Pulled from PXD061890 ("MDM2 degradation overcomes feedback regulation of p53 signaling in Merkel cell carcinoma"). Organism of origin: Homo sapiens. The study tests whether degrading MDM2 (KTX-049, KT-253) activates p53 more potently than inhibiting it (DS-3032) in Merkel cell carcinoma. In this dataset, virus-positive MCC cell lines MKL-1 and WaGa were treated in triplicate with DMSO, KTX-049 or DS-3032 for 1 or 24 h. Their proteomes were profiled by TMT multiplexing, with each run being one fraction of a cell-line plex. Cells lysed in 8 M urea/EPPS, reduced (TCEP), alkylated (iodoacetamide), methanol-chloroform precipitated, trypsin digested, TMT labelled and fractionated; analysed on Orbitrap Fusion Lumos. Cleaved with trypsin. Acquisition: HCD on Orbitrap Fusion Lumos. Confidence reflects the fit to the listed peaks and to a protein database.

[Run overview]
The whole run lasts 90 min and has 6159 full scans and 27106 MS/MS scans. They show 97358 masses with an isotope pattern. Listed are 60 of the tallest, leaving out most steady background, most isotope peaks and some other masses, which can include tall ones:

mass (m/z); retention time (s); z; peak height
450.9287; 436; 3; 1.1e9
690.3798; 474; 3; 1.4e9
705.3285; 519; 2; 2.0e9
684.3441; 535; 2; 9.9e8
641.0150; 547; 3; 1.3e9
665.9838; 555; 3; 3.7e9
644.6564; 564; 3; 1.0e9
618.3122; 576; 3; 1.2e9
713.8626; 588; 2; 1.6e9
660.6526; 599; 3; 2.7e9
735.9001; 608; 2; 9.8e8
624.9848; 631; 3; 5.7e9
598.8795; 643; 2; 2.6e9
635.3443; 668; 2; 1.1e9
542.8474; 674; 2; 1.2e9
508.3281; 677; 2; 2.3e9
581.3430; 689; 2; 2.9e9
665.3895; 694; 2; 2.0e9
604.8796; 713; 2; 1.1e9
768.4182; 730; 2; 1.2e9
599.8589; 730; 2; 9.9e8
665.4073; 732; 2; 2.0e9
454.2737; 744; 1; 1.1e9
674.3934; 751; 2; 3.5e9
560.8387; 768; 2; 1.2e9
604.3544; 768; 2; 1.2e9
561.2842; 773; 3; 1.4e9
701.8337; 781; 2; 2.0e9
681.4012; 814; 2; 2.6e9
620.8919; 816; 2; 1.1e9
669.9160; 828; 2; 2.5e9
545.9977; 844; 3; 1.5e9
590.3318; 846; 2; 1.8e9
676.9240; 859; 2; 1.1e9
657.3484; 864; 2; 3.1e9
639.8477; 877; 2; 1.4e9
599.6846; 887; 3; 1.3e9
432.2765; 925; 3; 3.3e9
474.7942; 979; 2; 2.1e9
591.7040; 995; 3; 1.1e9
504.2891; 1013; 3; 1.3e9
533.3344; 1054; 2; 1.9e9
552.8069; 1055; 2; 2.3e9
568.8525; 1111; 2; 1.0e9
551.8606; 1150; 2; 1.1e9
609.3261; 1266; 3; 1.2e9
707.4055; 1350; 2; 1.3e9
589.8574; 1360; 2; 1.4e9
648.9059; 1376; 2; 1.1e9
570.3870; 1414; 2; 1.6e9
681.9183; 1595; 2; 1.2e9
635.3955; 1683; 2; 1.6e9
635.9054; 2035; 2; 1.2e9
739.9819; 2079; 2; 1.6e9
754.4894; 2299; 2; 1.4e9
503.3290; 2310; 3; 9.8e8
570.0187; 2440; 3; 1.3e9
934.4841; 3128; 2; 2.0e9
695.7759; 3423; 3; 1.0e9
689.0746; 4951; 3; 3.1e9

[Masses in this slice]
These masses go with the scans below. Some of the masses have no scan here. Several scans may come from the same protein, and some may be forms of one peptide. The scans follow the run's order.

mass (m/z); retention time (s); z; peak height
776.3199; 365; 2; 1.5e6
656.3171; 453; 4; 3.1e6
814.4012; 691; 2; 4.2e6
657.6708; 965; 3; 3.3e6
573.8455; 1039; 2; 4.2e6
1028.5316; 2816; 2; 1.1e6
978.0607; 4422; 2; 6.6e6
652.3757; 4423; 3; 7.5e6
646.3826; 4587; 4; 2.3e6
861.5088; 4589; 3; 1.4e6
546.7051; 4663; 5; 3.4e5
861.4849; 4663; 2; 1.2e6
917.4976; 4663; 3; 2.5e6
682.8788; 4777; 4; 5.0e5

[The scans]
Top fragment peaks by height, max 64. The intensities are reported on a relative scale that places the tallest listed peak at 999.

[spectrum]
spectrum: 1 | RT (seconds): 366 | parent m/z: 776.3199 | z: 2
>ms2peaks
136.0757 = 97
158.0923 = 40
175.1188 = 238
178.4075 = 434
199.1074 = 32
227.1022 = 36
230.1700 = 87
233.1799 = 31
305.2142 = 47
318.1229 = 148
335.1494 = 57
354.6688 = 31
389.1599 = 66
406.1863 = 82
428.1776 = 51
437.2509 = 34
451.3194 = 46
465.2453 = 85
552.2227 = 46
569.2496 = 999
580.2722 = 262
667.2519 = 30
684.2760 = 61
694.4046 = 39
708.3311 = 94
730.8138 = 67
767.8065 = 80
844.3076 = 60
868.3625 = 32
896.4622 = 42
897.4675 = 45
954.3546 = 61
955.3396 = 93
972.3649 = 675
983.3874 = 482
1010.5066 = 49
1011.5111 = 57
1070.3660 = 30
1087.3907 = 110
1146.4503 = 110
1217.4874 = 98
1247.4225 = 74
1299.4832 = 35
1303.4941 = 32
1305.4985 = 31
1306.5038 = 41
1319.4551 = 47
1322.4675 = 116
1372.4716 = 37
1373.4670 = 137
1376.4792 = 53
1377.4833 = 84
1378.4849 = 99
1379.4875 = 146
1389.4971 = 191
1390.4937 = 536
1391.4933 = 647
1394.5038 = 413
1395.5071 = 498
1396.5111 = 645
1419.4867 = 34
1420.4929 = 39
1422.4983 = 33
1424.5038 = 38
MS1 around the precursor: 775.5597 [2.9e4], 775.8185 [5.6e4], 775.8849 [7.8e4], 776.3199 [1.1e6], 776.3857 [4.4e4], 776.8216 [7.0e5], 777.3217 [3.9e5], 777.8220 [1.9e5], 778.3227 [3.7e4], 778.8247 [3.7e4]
Fragment ions:
y4 569.2496
y7 972.3649
b5 983.3874
b2 580.2722
y1 175.1188
y2-NH3 318.1229
b6 1146.4503
y8 1087.3907
b7 1217.4874
Imm-Y 136.0757
b3 708.3311
y7-NH3 955.3396
b1 465.2453
y3 406.1863
parent-NH3++ 767.8065
y3-NH3 389.1599
y7-H2O 954.3546
y5 684.2760
y6 844.3076
y2 335.1494
intact tag 305.2142
y4-NH3 552.2227
y1-NH3 158.0923
a1 437.2509
b4 868.3625
y5-NH3 667.2519
y8-NH3 1070.3660
Candidate: (+304.21)-C(+57.02)DQC(+57.02)DYAC(+57.02)R, probability 99%
Protein: Transcriptional repressor CTCF (CTCF, P49711)

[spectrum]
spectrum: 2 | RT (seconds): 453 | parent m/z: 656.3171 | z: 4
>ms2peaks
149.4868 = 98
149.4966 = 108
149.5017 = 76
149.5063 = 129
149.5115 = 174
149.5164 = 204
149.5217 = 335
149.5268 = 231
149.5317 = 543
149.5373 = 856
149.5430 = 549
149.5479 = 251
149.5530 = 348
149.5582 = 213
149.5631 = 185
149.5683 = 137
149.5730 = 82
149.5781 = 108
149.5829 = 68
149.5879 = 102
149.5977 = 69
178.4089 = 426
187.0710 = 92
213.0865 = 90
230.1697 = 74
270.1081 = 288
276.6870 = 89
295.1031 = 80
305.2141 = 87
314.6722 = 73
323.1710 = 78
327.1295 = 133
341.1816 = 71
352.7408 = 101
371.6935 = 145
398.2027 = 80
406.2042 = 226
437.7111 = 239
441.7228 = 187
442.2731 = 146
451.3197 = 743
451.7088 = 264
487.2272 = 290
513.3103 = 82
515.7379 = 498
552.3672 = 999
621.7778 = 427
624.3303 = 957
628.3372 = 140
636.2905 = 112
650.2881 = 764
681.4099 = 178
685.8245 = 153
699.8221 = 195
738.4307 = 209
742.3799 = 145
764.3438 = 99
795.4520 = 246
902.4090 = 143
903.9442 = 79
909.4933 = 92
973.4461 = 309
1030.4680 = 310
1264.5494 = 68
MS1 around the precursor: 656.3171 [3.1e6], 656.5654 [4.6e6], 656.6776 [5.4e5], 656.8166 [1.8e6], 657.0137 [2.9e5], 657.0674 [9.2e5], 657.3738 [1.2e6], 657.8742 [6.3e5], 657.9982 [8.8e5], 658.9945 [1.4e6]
Fragment ions:
y2 552.3672
b10++ 650.2881
y1 451.3197
b7++ 515.7379
b9++ 621.7778
b7 1030.4680
b6 973.4461
b6++ 487.2272
int GPD 270.1081
b5++ 451.7088
y5 795.4520
y4 738.4307
b11++ 699.8221
y3 681.4099
b1 442.2731
b4++ 371.6935
b4 742.3799
b5 902.4090
b3 628.3372
int GPDG 327.1295
b12++ 764.3438
int AD 187.0710
y6 909.4933
int PD 213.0865
y2++ 276.6870
intact tag 305.2141
b2 513.3103
b3++ 314.6722
Candidate: (+304.21)-HADNC(+57.02)AGPDGVEGENGGETK(+304.21), probability 99%
Protein: Transcriptional repressor CTCF (CTCF, P49711)

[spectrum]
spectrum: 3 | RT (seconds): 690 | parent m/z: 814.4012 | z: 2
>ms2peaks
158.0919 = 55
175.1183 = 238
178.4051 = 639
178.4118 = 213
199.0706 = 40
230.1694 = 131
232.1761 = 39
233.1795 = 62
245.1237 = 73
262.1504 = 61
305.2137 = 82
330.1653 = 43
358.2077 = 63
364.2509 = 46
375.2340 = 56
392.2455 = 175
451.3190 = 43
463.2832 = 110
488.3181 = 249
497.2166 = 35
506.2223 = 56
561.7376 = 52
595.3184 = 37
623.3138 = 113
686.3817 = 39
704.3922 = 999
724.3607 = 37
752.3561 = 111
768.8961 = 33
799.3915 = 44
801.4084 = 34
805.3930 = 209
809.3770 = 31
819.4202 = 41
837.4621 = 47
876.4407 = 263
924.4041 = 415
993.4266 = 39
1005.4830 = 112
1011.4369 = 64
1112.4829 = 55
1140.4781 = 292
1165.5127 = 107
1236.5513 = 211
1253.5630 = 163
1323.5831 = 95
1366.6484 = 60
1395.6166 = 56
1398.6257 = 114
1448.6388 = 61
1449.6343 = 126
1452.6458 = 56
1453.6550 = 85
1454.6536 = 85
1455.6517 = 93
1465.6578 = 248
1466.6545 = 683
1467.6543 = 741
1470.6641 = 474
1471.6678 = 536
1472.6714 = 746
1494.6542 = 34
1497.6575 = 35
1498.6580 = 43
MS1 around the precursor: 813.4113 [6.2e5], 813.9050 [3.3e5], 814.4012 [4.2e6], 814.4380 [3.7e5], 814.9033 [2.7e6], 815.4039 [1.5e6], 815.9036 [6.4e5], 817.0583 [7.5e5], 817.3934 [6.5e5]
Fragment ions:
y6 704.3922
b6 924.4041
b8 1140.4781
y8 876.4407
y4 488.3181
y1 175.1183
y11 1236.5513
parent-H2O++ 805.3930
b1 392.2455
b9 1253.5630
b3 623.3138
y9 1005.4830
b4 752.3561
b2 463.2832
y10 1165.5127
intact tag 305.2137
y2-NH3 245.1237
b7 1011.4369
y3-NH3 358.2077
y2 262.1504
b10 1366.6484
y3 375.2340
y1-NH3 158.0919
a8 1112.4829
a1 364.2509
int SEL 330.1653
y7 819.4202
b7-H2O 993.4266
y6-H2O 686.3817
a4 724.3607
a3 595.3184
y7-H2O 801.4084
b5 809.3770
Candidate: (+304.21)-SAC(+57.02)EGDSELLSR, probability 99%
Protein: Krev interaction trapped protein 1 (KRIT1, O00522)

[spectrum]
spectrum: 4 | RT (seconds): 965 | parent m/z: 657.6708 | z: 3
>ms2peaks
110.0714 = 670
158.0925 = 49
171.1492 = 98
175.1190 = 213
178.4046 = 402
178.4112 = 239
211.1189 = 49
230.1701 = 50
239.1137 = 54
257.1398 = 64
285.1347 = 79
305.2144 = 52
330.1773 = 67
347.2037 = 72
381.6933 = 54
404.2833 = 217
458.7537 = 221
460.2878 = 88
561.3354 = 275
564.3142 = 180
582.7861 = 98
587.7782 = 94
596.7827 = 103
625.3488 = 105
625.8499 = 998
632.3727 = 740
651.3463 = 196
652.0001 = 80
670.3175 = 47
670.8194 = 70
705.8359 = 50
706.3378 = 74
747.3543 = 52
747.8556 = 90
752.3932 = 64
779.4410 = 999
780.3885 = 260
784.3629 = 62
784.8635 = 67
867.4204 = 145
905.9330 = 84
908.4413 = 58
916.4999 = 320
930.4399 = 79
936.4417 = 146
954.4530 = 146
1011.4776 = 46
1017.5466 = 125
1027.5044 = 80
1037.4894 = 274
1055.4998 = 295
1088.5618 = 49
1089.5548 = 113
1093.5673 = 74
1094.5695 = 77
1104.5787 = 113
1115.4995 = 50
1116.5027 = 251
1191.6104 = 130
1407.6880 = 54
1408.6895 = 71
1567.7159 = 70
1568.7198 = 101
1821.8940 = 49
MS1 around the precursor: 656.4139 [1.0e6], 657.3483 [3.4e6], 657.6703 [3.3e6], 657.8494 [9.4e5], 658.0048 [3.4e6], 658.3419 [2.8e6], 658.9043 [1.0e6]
Fragment ions:
y7 779.4410
y6 632.3727
Imm-H 110.0714
y8 916.4999
b7 1055.4998
y5 561.3354
b7-H2O 1037.4894
b4 780.3885
y8++ 458.7537
b1 404.2833
y1 175.1190
b3 651.3463
b2 564.3142
b6 954.4530
b6-H2O 936.4417
b5 867.4204
y11 1191.6104
y9 1017.5466
y10 1104.5787
b8++ 596.7827
y14 M+1 1568.7198
b8-H2O++ 587.7782
b11-H2O++ M+1 747.8556
y4 460.2878
parent-NH3+++ 652.0001
a7 1027.5044
int HF 285.1347
b10++ M+1 706.3378
y3 347.2037
y13 M+1 1408.6895
b9++ M+1 670.8194
y14 1567.7159
y3-NH3 330.1773
y14++ M+1 784.8635
int HF-CO 257.1398
a4 752.3932
y14++ 784.3629
y13 1407.6880
int TH 239.1137
b11-H2O++ 747.3543
intact tag 305.2144
b10++ 705.8359
int TH-CO 211.1189
y1-NH3 158.0925
b9++ 670.3175
Candidate: (+304.21)-VC(+57.02)SESSTHFATLTAR, probability 99%
Protein: Krev interaction trapped protein 1 (KRIT1, O00522)

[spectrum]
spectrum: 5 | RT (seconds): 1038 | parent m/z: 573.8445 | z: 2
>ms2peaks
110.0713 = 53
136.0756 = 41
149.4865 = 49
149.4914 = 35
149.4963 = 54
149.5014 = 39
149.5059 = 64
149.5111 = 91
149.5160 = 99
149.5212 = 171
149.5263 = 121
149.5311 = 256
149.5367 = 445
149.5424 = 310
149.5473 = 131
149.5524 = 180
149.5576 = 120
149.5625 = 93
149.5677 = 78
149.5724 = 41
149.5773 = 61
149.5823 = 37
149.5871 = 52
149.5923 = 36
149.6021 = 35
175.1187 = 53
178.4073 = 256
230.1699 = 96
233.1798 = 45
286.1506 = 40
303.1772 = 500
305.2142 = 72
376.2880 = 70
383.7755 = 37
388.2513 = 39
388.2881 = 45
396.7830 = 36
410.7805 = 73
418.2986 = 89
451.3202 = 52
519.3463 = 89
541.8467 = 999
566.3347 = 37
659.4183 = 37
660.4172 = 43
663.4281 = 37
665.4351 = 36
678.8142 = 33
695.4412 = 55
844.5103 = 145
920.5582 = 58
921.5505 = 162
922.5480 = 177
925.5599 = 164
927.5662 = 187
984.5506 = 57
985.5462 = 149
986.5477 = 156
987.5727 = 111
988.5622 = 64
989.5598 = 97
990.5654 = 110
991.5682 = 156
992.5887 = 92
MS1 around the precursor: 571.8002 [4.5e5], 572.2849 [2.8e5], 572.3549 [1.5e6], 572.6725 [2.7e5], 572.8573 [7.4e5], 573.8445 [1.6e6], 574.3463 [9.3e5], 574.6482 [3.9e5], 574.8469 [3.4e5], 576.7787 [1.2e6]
Fragment ions:
y2 303.1772
b5 844.5103
b2 519.3463
b1 418.2986
intact tag 305.2142
y1 175.1187
y2-NH3 286.1506
Candidate: (+304.21)-LTPLDQR, probability 90%
Protein: E3 ubiquitin-protein ligase RNF216 (RNF216, Q9NWF9)

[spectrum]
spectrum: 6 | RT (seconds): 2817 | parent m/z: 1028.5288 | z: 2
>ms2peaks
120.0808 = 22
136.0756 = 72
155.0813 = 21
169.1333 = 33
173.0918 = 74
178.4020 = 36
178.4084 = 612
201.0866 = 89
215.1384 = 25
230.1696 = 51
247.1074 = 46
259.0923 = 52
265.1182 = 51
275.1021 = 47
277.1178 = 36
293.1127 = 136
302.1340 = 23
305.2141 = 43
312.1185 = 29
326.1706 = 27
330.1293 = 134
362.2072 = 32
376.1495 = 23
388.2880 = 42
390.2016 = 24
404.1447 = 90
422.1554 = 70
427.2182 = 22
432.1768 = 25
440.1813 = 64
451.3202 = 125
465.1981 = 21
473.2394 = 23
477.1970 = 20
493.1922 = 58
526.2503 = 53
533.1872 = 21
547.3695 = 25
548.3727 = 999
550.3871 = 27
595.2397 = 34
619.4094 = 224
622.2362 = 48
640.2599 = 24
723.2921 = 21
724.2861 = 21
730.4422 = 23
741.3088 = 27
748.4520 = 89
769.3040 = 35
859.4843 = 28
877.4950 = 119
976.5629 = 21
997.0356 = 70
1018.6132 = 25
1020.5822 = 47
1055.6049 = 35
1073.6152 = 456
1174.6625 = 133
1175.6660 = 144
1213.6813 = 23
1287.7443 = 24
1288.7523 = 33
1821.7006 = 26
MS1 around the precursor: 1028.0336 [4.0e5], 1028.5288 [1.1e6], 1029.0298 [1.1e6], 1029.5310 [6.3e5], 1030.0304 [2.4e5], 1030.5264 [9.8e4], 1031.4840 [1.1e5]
Fragment ions:
y2 548.3727
y7 1073.6152
y3 619.4094
y8 M+1 1175.6660
int EY 293.1127
b3 330.1293
y8 1174.6625
y1 451.3202
y5 877.4950
int EEY-H2O 404.1447
y4 748.4520
b2 201.0866
a2 173.0918
Imm-Y 136.0756
int EEY 422.1554
int YEF 440.1813
b4 493.1922
int PVEEA 526.2503
int EE 259.0923
int EY-CO 265.1182
b5 622.2362
int EY-H2O 275.1021
intact tag 305.2141
int EF 277.1178
b6 769.3040
y7-H2O 1055.6049
y9 M+1 1288.7523
int FLT 362.2072
b3-H2O 312.1185
y5-H2O 859.4843
int PVE 326.1706
a6 741.3088
int LT 215.1384
int EFL 390.2016
y9 1287.7443
y4-H2O 730.4422
a3 302.1340
int TPVE 427.2182
Imm-F 120.0808
a4 465.1981
y6 976.5629
Candidate: AEEYEFLTPVEEAPK(+304.21), probability 99%
Protein: Rho GDP-dissociation inhibitor 1 (ARHGDIA, P52565)

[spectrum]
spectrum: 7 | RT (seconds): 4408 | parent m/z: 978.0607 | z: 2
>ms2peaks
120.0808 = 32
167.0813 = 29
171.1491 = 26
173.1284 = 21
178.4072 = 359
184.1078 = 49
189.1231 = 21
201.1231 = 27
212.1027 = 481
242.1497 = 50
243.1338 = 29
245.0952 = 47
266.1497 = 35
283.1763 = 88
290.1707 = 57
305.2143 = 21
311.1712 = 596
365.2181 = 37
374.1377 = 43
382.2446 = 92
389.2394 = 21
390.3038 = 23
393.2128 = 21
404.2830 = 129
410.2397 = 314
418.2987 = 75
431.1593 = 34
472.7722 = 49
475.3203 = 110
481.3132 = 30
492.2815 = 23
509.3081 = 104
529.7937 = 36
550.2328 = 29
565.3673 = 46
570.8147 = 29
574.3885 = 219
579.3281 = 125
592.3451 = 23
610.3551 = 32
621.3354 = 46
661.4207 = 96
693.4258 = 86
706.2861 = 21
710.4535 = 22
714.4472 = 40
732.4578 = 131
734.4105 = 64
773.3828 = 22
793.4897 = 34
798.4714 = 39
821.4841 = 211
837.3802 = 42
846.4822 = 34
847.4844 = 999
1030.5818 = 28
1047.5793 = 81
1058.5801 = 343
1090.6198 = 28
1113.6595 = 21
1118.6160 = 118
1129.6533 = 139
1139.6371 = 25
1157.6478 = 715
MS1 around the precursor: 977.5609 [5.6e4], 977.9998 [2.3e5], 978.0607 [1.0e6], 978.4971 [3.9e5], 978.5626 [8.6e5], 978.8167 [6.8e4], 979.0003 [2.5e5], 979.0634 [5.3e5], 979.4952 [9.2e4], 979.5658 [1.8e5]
Fragment ions:
b6 847.4844
b9 1157.6478
int PNV 311.1712
int PN 212.1027
b8 1058.5801
int VPNV 410.2397
b3 574.3885
a9 1129.6533
b5 732.4578
b1 404.2830
b2 475.3203
int PNVVV 509.3081
b4 661.4207
y3 290.1707
int PN-CO 184.1078
int PNVPNV 621.3354
b5-H2O 714.4472
y8 798.4714
int PNVVVT 610.3551
a8 1030.5818
y11-H2O 1090.6198
int VT 201.1231
b9-H2O 1139.6371
int VT-CO 173.1284
y4 389.2394
y2 189.1231
intact tag 305.2143
Candidate: (+304.21)-VAVSADPNVPNVVVTGL, probability 99%
Protein: Rho GDP-dissociation inhibitor 1 (ARHGDIA, P52565)

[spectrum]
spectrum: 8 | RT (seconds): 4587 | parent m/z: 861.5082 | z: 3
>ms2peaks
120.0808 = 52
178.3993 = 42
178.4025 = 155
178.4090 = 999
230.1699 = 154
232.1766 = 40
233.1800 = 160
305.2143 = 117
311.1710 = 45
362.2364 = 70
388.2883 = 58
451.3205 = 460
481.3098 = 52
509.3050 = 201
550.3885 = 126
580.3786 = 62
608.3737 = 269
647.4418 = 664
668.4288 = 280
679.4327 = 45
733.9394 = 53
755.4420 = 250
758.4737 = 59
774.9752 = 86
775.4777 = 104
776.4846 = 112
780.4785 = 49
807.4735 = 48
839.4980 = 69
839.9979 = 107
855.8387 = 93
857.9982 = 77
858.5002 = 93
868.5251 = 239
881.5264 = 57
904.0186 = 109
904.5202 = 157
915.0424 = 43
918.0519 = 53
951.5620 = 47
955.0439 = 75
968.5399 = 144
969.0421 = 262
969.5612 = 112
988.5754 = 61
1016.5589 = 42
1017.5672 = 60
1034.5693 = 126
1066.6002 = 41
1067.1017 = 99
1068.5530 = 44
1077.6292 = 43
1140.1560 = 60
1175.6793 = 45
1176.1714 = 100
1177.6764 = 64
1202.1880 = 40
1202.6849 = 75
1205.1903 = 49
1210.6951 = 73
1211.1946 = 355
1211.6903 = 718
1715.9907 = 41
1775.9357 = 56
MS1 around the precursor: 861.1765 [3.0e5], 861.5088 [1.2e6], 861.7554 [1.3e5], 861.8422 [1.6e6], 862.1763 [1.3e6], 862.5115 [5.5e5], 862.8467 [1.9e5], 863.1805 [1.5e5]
Fragment ions:
y3 647.4418
y1 451.3205
b3 608.3737
b11++ M+1 969.0421
b4 755.4420
b5 868.5251
b2 509.3050
b10++ M+1 904.5202
b11++ 968.5399
y2 550.3885
y6 1034.5693
intact tag 305.2143
y4 776.4846
b10++ 904.0186
b9++ M+1 839.9979
b8++ M+1 775.4777
b13++ M+1 1067.1017
parent-NH3+++ 855.8387
y9++ M+1 858.5002
b8++ 774.9752
y9++ 857.9982
b1 362.2364
b9++ 839.4980
a3 580.3786
y4-H2O 758.4737
y7++ 733.9394
Imm-F 120.0808
a2 481.3098
y8++ 807.4735
b6-H2O 951.5620
y6-H2O 1016.5589
b13++ 1066.6002
Candidate: (+304.21)-GFVFITFK(+304.21)EEEPVK(+304.21), probability 99%
Protein: Heterogeneous nuclear ribonucleoprotein A/B (HNRNPAB, Q99729)

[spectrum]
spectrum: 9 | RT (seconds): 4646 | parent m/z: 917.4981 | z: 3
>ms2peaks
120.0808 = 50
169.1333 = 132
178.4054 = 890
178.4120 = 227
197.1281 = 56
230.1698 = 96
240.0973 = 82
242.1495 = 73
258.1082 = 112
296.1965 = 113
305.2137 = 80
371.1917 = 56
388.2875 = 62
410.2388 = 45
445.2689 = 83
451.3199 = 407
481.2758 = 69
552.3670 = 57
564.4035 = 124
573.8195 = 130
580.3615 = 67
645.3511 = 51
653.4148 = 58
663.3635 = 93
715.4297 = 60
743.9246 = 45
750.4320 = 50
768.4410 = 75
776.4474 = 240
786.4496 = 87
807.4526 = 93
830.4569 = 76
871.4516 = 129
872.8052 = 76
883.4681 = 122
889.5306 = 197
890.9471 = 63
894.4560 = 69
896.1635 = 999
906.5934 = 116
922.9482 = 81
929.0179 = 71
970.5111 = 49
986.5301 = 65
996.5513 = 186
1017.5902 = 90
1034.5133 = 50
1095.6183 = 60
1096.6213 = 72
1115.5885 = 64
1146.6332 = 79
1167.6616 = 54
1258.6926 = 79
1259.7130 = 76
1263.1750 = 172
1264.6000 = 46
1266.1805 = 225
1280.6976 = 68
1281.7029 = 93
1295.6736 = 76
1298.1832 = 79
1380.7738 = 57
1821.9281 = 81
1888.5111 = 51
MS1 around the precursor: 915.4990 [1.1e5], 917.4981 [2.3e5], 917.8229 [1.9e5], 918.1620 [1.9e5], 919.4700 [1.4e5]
Fragment ions:
parent-CH4SO+++ 896.1635
y1 451.3199
y2 564.4035
y6 906.5934
y12++ 786.4496
intact tag 305.2137
y9 1258.6926
b5-CH4SO 830.4569
y15++ 929.0179
b5 894.4560
y16++ 986.5301
b8-CH4SO 1115.5885
b4-CH4SO 715.4297
Candidate: (+304.21)-M(+15.99)LVDDIGDVTITNDGATILK(+304.21) and a sodium ion in place of a proton (+21.982 Da), position not fixed by the fragments, probability 40%
Protein: T-complex protein 1 subunit alpha (TCP1, P17987), if the peptide is right

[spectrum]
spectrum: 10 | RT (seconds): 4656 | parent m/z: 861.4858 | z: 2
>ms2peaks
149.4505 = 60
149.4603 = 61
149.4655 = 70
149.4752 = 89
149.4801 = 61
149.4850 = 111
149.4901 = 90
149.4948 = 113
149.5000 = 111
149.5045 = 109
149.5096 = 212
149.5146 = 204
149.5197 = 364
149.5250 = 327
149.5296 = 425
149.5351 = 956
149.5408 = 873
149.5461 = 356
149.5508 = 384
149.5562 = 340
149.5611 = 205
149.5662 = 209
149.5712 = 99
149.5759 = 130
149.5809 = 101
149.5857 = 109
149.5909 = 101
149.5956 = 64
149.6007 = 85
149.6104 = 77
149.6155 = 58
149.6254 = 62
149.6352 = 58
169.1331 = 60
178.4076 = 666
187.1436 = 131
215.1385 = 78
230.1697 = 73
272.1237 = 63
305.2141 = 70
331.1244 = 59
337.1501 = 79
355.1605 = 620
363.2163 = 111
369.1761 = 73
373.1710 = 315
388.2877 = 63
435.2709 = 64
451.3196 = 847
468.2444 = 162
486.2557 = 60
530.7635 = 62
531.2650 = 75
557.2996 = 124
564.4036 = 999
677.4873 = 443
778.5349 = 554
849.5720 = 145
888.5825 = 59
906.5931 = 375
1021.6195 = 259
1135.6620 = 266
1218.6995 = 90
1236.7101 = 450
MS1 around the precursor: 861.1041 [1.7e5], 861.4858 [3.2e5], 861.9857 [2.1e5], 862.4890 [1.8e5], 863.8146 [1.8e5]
Fragment ions:
y2 564.4036
y1 451.3196
b4-H2O 355.1605
y4 778.5349
y9 1236.7101
y3 677.4873
y6 906.5931
b4 373.1710
y8 1135.6620
y7 1021.6195
b5-H2O 468.2444
y5 849.5720
int TI-CO 187.1436
y9-H2O 1218.6995
int TI 215.1385
intact tag 305.2141
b3 272.1237
b5 486.2557
y6-H2O 888.5825
int TND 331.1244
Candidate: GDVTITNDGATILK(+304.21), probability 99%
Protein: T-complex protein 1 subunit alpha (TCP1, P17987) (or a close relative)

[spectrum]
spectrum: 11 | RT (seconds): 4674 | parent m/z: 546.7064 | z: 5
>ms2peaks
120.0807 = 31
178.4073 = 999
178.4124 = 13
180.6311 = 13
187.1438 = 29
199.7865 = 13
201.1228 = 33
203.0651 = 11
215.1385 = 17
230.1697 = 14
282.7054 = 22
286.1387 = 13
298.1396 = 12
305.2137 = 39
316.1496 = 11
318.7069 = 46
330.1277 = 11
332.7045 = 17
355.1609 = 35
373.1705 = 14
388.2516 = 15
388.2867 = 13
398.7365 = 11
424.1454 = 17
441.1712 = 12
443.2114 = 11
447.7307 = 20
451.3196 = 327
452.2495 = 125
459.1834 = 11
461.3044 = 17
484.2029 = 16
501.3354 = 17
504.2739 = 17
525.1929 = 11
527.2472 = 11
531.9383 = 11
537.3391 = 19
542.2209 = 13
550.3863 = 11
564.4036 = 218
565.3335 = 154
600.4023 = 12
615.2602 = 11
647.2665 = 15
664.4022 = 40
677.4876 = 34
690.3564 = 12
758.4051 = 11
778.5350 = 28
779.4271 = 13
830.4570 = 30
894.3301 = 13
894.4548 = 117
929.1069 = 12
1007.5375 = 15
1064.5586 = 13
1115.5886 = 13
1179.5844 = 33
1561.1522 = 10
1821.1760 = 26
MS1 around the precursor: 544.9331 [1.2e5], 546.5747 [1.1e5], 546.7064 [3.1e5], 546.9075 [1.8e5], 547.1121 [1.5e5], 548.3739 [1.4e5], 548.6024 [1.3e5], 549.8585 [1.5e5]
Fragment ions:
y1 451.3196
y2 564.4036
b2 565.3335
b1 452.2495
b5 894.4548
b3 664.4022
intact tag 305.2137
y3 677.4876
b8 1179.5844
b5-CH4SO 830.4570
y4 778.5350
y2++ 282.7054
a2 537.3391
b2-CH4SO 501.3354
b6 1007.5375
int GDVT 373.1705
int DIG 286.1387
b7 1064.5586
b4 779.4271
b8-CH4SO 1115.5886
int DVT-H2O 298.1396
b3-CH4SO 600.4023
int LVDD 443.2114
int DVT 316.1496
int VDD 330.1277
Candidate: (+304.21)-M(+15.99)LVDDIGDVTITNDGATILK(+304.21) as its M+1 isotope, probability 99%
Protein: T-complex protein 1 subunit alpha (TCP1, P17987)

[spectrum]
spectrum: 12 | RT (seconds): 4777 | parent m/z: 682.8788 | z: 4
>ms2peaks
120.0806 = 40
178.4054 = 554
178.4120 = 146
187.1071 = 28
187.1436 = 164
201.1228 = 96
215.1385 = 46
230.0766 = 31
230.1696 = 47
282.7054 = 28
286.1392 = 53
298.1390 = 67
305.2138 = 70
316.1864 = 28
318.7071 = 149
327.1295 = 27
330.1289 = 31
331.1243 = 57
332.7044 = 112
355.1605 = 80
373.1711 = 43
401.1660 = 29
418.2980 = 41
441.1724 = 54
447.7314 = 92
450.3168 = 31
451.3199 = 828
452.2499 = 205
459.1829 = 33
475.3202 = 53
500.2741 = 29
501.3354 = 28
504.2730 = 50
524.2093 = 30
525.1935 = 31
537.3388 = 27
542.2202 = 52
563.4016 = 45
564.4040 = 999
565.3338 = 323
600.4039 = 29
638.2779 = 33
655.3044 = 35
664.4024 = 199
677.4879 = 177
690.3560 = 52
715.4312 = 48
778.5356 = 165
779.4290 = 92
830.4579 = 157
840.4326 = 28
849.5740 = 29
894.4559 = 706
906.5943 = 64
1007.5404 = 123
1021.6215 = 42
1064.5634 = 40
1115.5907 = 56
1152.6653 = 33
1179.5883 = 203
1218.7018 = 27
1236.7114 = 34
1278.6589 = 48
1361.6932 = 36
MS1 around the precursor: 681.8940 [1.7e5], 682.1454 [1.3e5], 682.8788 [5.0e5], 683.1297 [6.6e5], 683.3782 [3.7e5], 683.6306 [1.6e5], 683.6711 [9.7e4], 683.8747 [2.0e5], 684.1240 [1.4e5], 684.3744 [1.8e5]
Against scan 10, this peptide measures about 1006.53 Da heavier. Shared peaks include that scan's y1, y2, y3, y4, y5, y6, y7 and y9. Moved by the same mass: that scan's b3 to 1278.6589 (b9 here).
Fragment ions:
y2 564.4040
y1 451.3199
b5 894.4559
b2 565.3338
b1 452.2499
b8 1179.5883
b3 664.4024
y3 677.4879
y4 778.5356
int TI-CO 187.1436
b5-CH4SO 830.4579
b6 1007.5404
int VT 201.1228
b4 779.4290
intact tag 305.2138
y6 906.5943
int TND 331.1243
b8-CH4SO 1115.5907
int DIG 286.1392
b9 1278.6589
b4-CH4SO 715.4312
int TI 215.1385
int GDVT 373.1711
y7 1021.6215
b7 1064.5634
b10-H2O 1361.6932
y9 1236.7114
int VDD 330.1289
int ND 230.0766
y5 849.5740
b3-CH4SO 600.4039
int DDIG 401.1660
b2-CH4SO 501.3354
y2++ 282.7054
int TIT 316.1864
y9-H2O 1218.7018
a2 537.3388
Candidate: (+304.21)-M(+15.99)LVDDIGDVTITNDGATILK(+304.21), probability 99%
Protein: T-complex protein 1 subunit alpha (TCP1, P17987)

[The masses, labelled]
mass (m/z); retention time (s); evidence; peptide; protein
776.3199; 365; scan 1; (+304.21)-C(+57.02)DQC(+57.02)DYAC(+57.02)R; CTCF
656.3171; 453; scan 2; (+304.21)-HADNC(+57.02)AGPDGVEGENGGETK(+304.21); CTCF
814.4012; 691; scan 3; (+304.21)-SAC(+57.02)EGDSELLSR; KRIT1
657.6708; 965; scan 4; (+304.21)-VC(+57.02)SESSTHFATLTAR; KRIT1
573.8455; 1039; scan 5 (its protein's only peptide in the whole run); (+304.21)-LTPLDQR; RNF216 (rests on one peptide)
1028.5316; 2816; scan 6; AEEYEFLTPVEEAPK(+304.21); ARHGDIA
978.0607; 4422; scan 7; (+304.21)-VAVSADPNVPNVVVTGL; ARHGDIA
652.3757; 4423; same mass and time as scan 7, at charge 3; (+304.21)-VAVSADPNVPNVVVTGL; ARHGDIA
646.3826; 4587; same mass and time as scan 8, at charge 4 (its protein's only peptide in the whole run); (+304.21)-GFVFITFK(+304.21)EEEPVK(+304.21); HNRNPAB (rests on one peptide)
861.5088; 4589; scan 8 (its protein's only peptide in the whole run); (+304.21)-GFVFITFK(+304.21)EEEPVK(+304.21); HNRNPAB (rests on one peptide)
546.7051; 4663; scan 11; (+304.21)-M(+15.99)LVDDIGDVTITNDGATILK(+304.21) as its M+1 isotope; TCP1
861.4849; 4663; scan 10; GDVTITNDGATILK(+304.21); TCP1 (or a close relative)
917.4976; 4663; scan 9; (+304.21)-M(+15.99)LVDDIGDVTITNDGATILK(+304.21) with a sodium ion in place of a proton (+21.982 Da) (unlocalised) (only a guess); TCP1, if the peptide is right
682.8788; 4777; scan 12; (+304.21)-M(+15.99)LVDDIGDVTITNDGATILK(+304.21); TCP1

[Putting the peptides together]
- Scans 1 and 2: 2 peptides of Transcriptional repressor CTCF (CTCF, P49711). These scans cover residues 497-505 and 573-592 of its 727 residues.
- Scans 3 and 4: 2 peptides of Krev interaction trapped protein 1 (KRIT1, O00522). These scans cover residues 141-155 and 295-306 of its 736 residues.
- Scans 6 and 7: 2 peptides of Rho GDP-dissociation inhibitor 1 (ARHGDIA, P52565). These scans cover residues 59-75 and 153-167 of its 204 residues.
- Scans 10, 11 and 12: 2 peptides of T-complex protein 1 subunit alpha (TCP1, P17987). These scans cover residues 44-63 of its 556 residues. 1 of the peptides could also come from a close relative. Scan 9 may belong here too.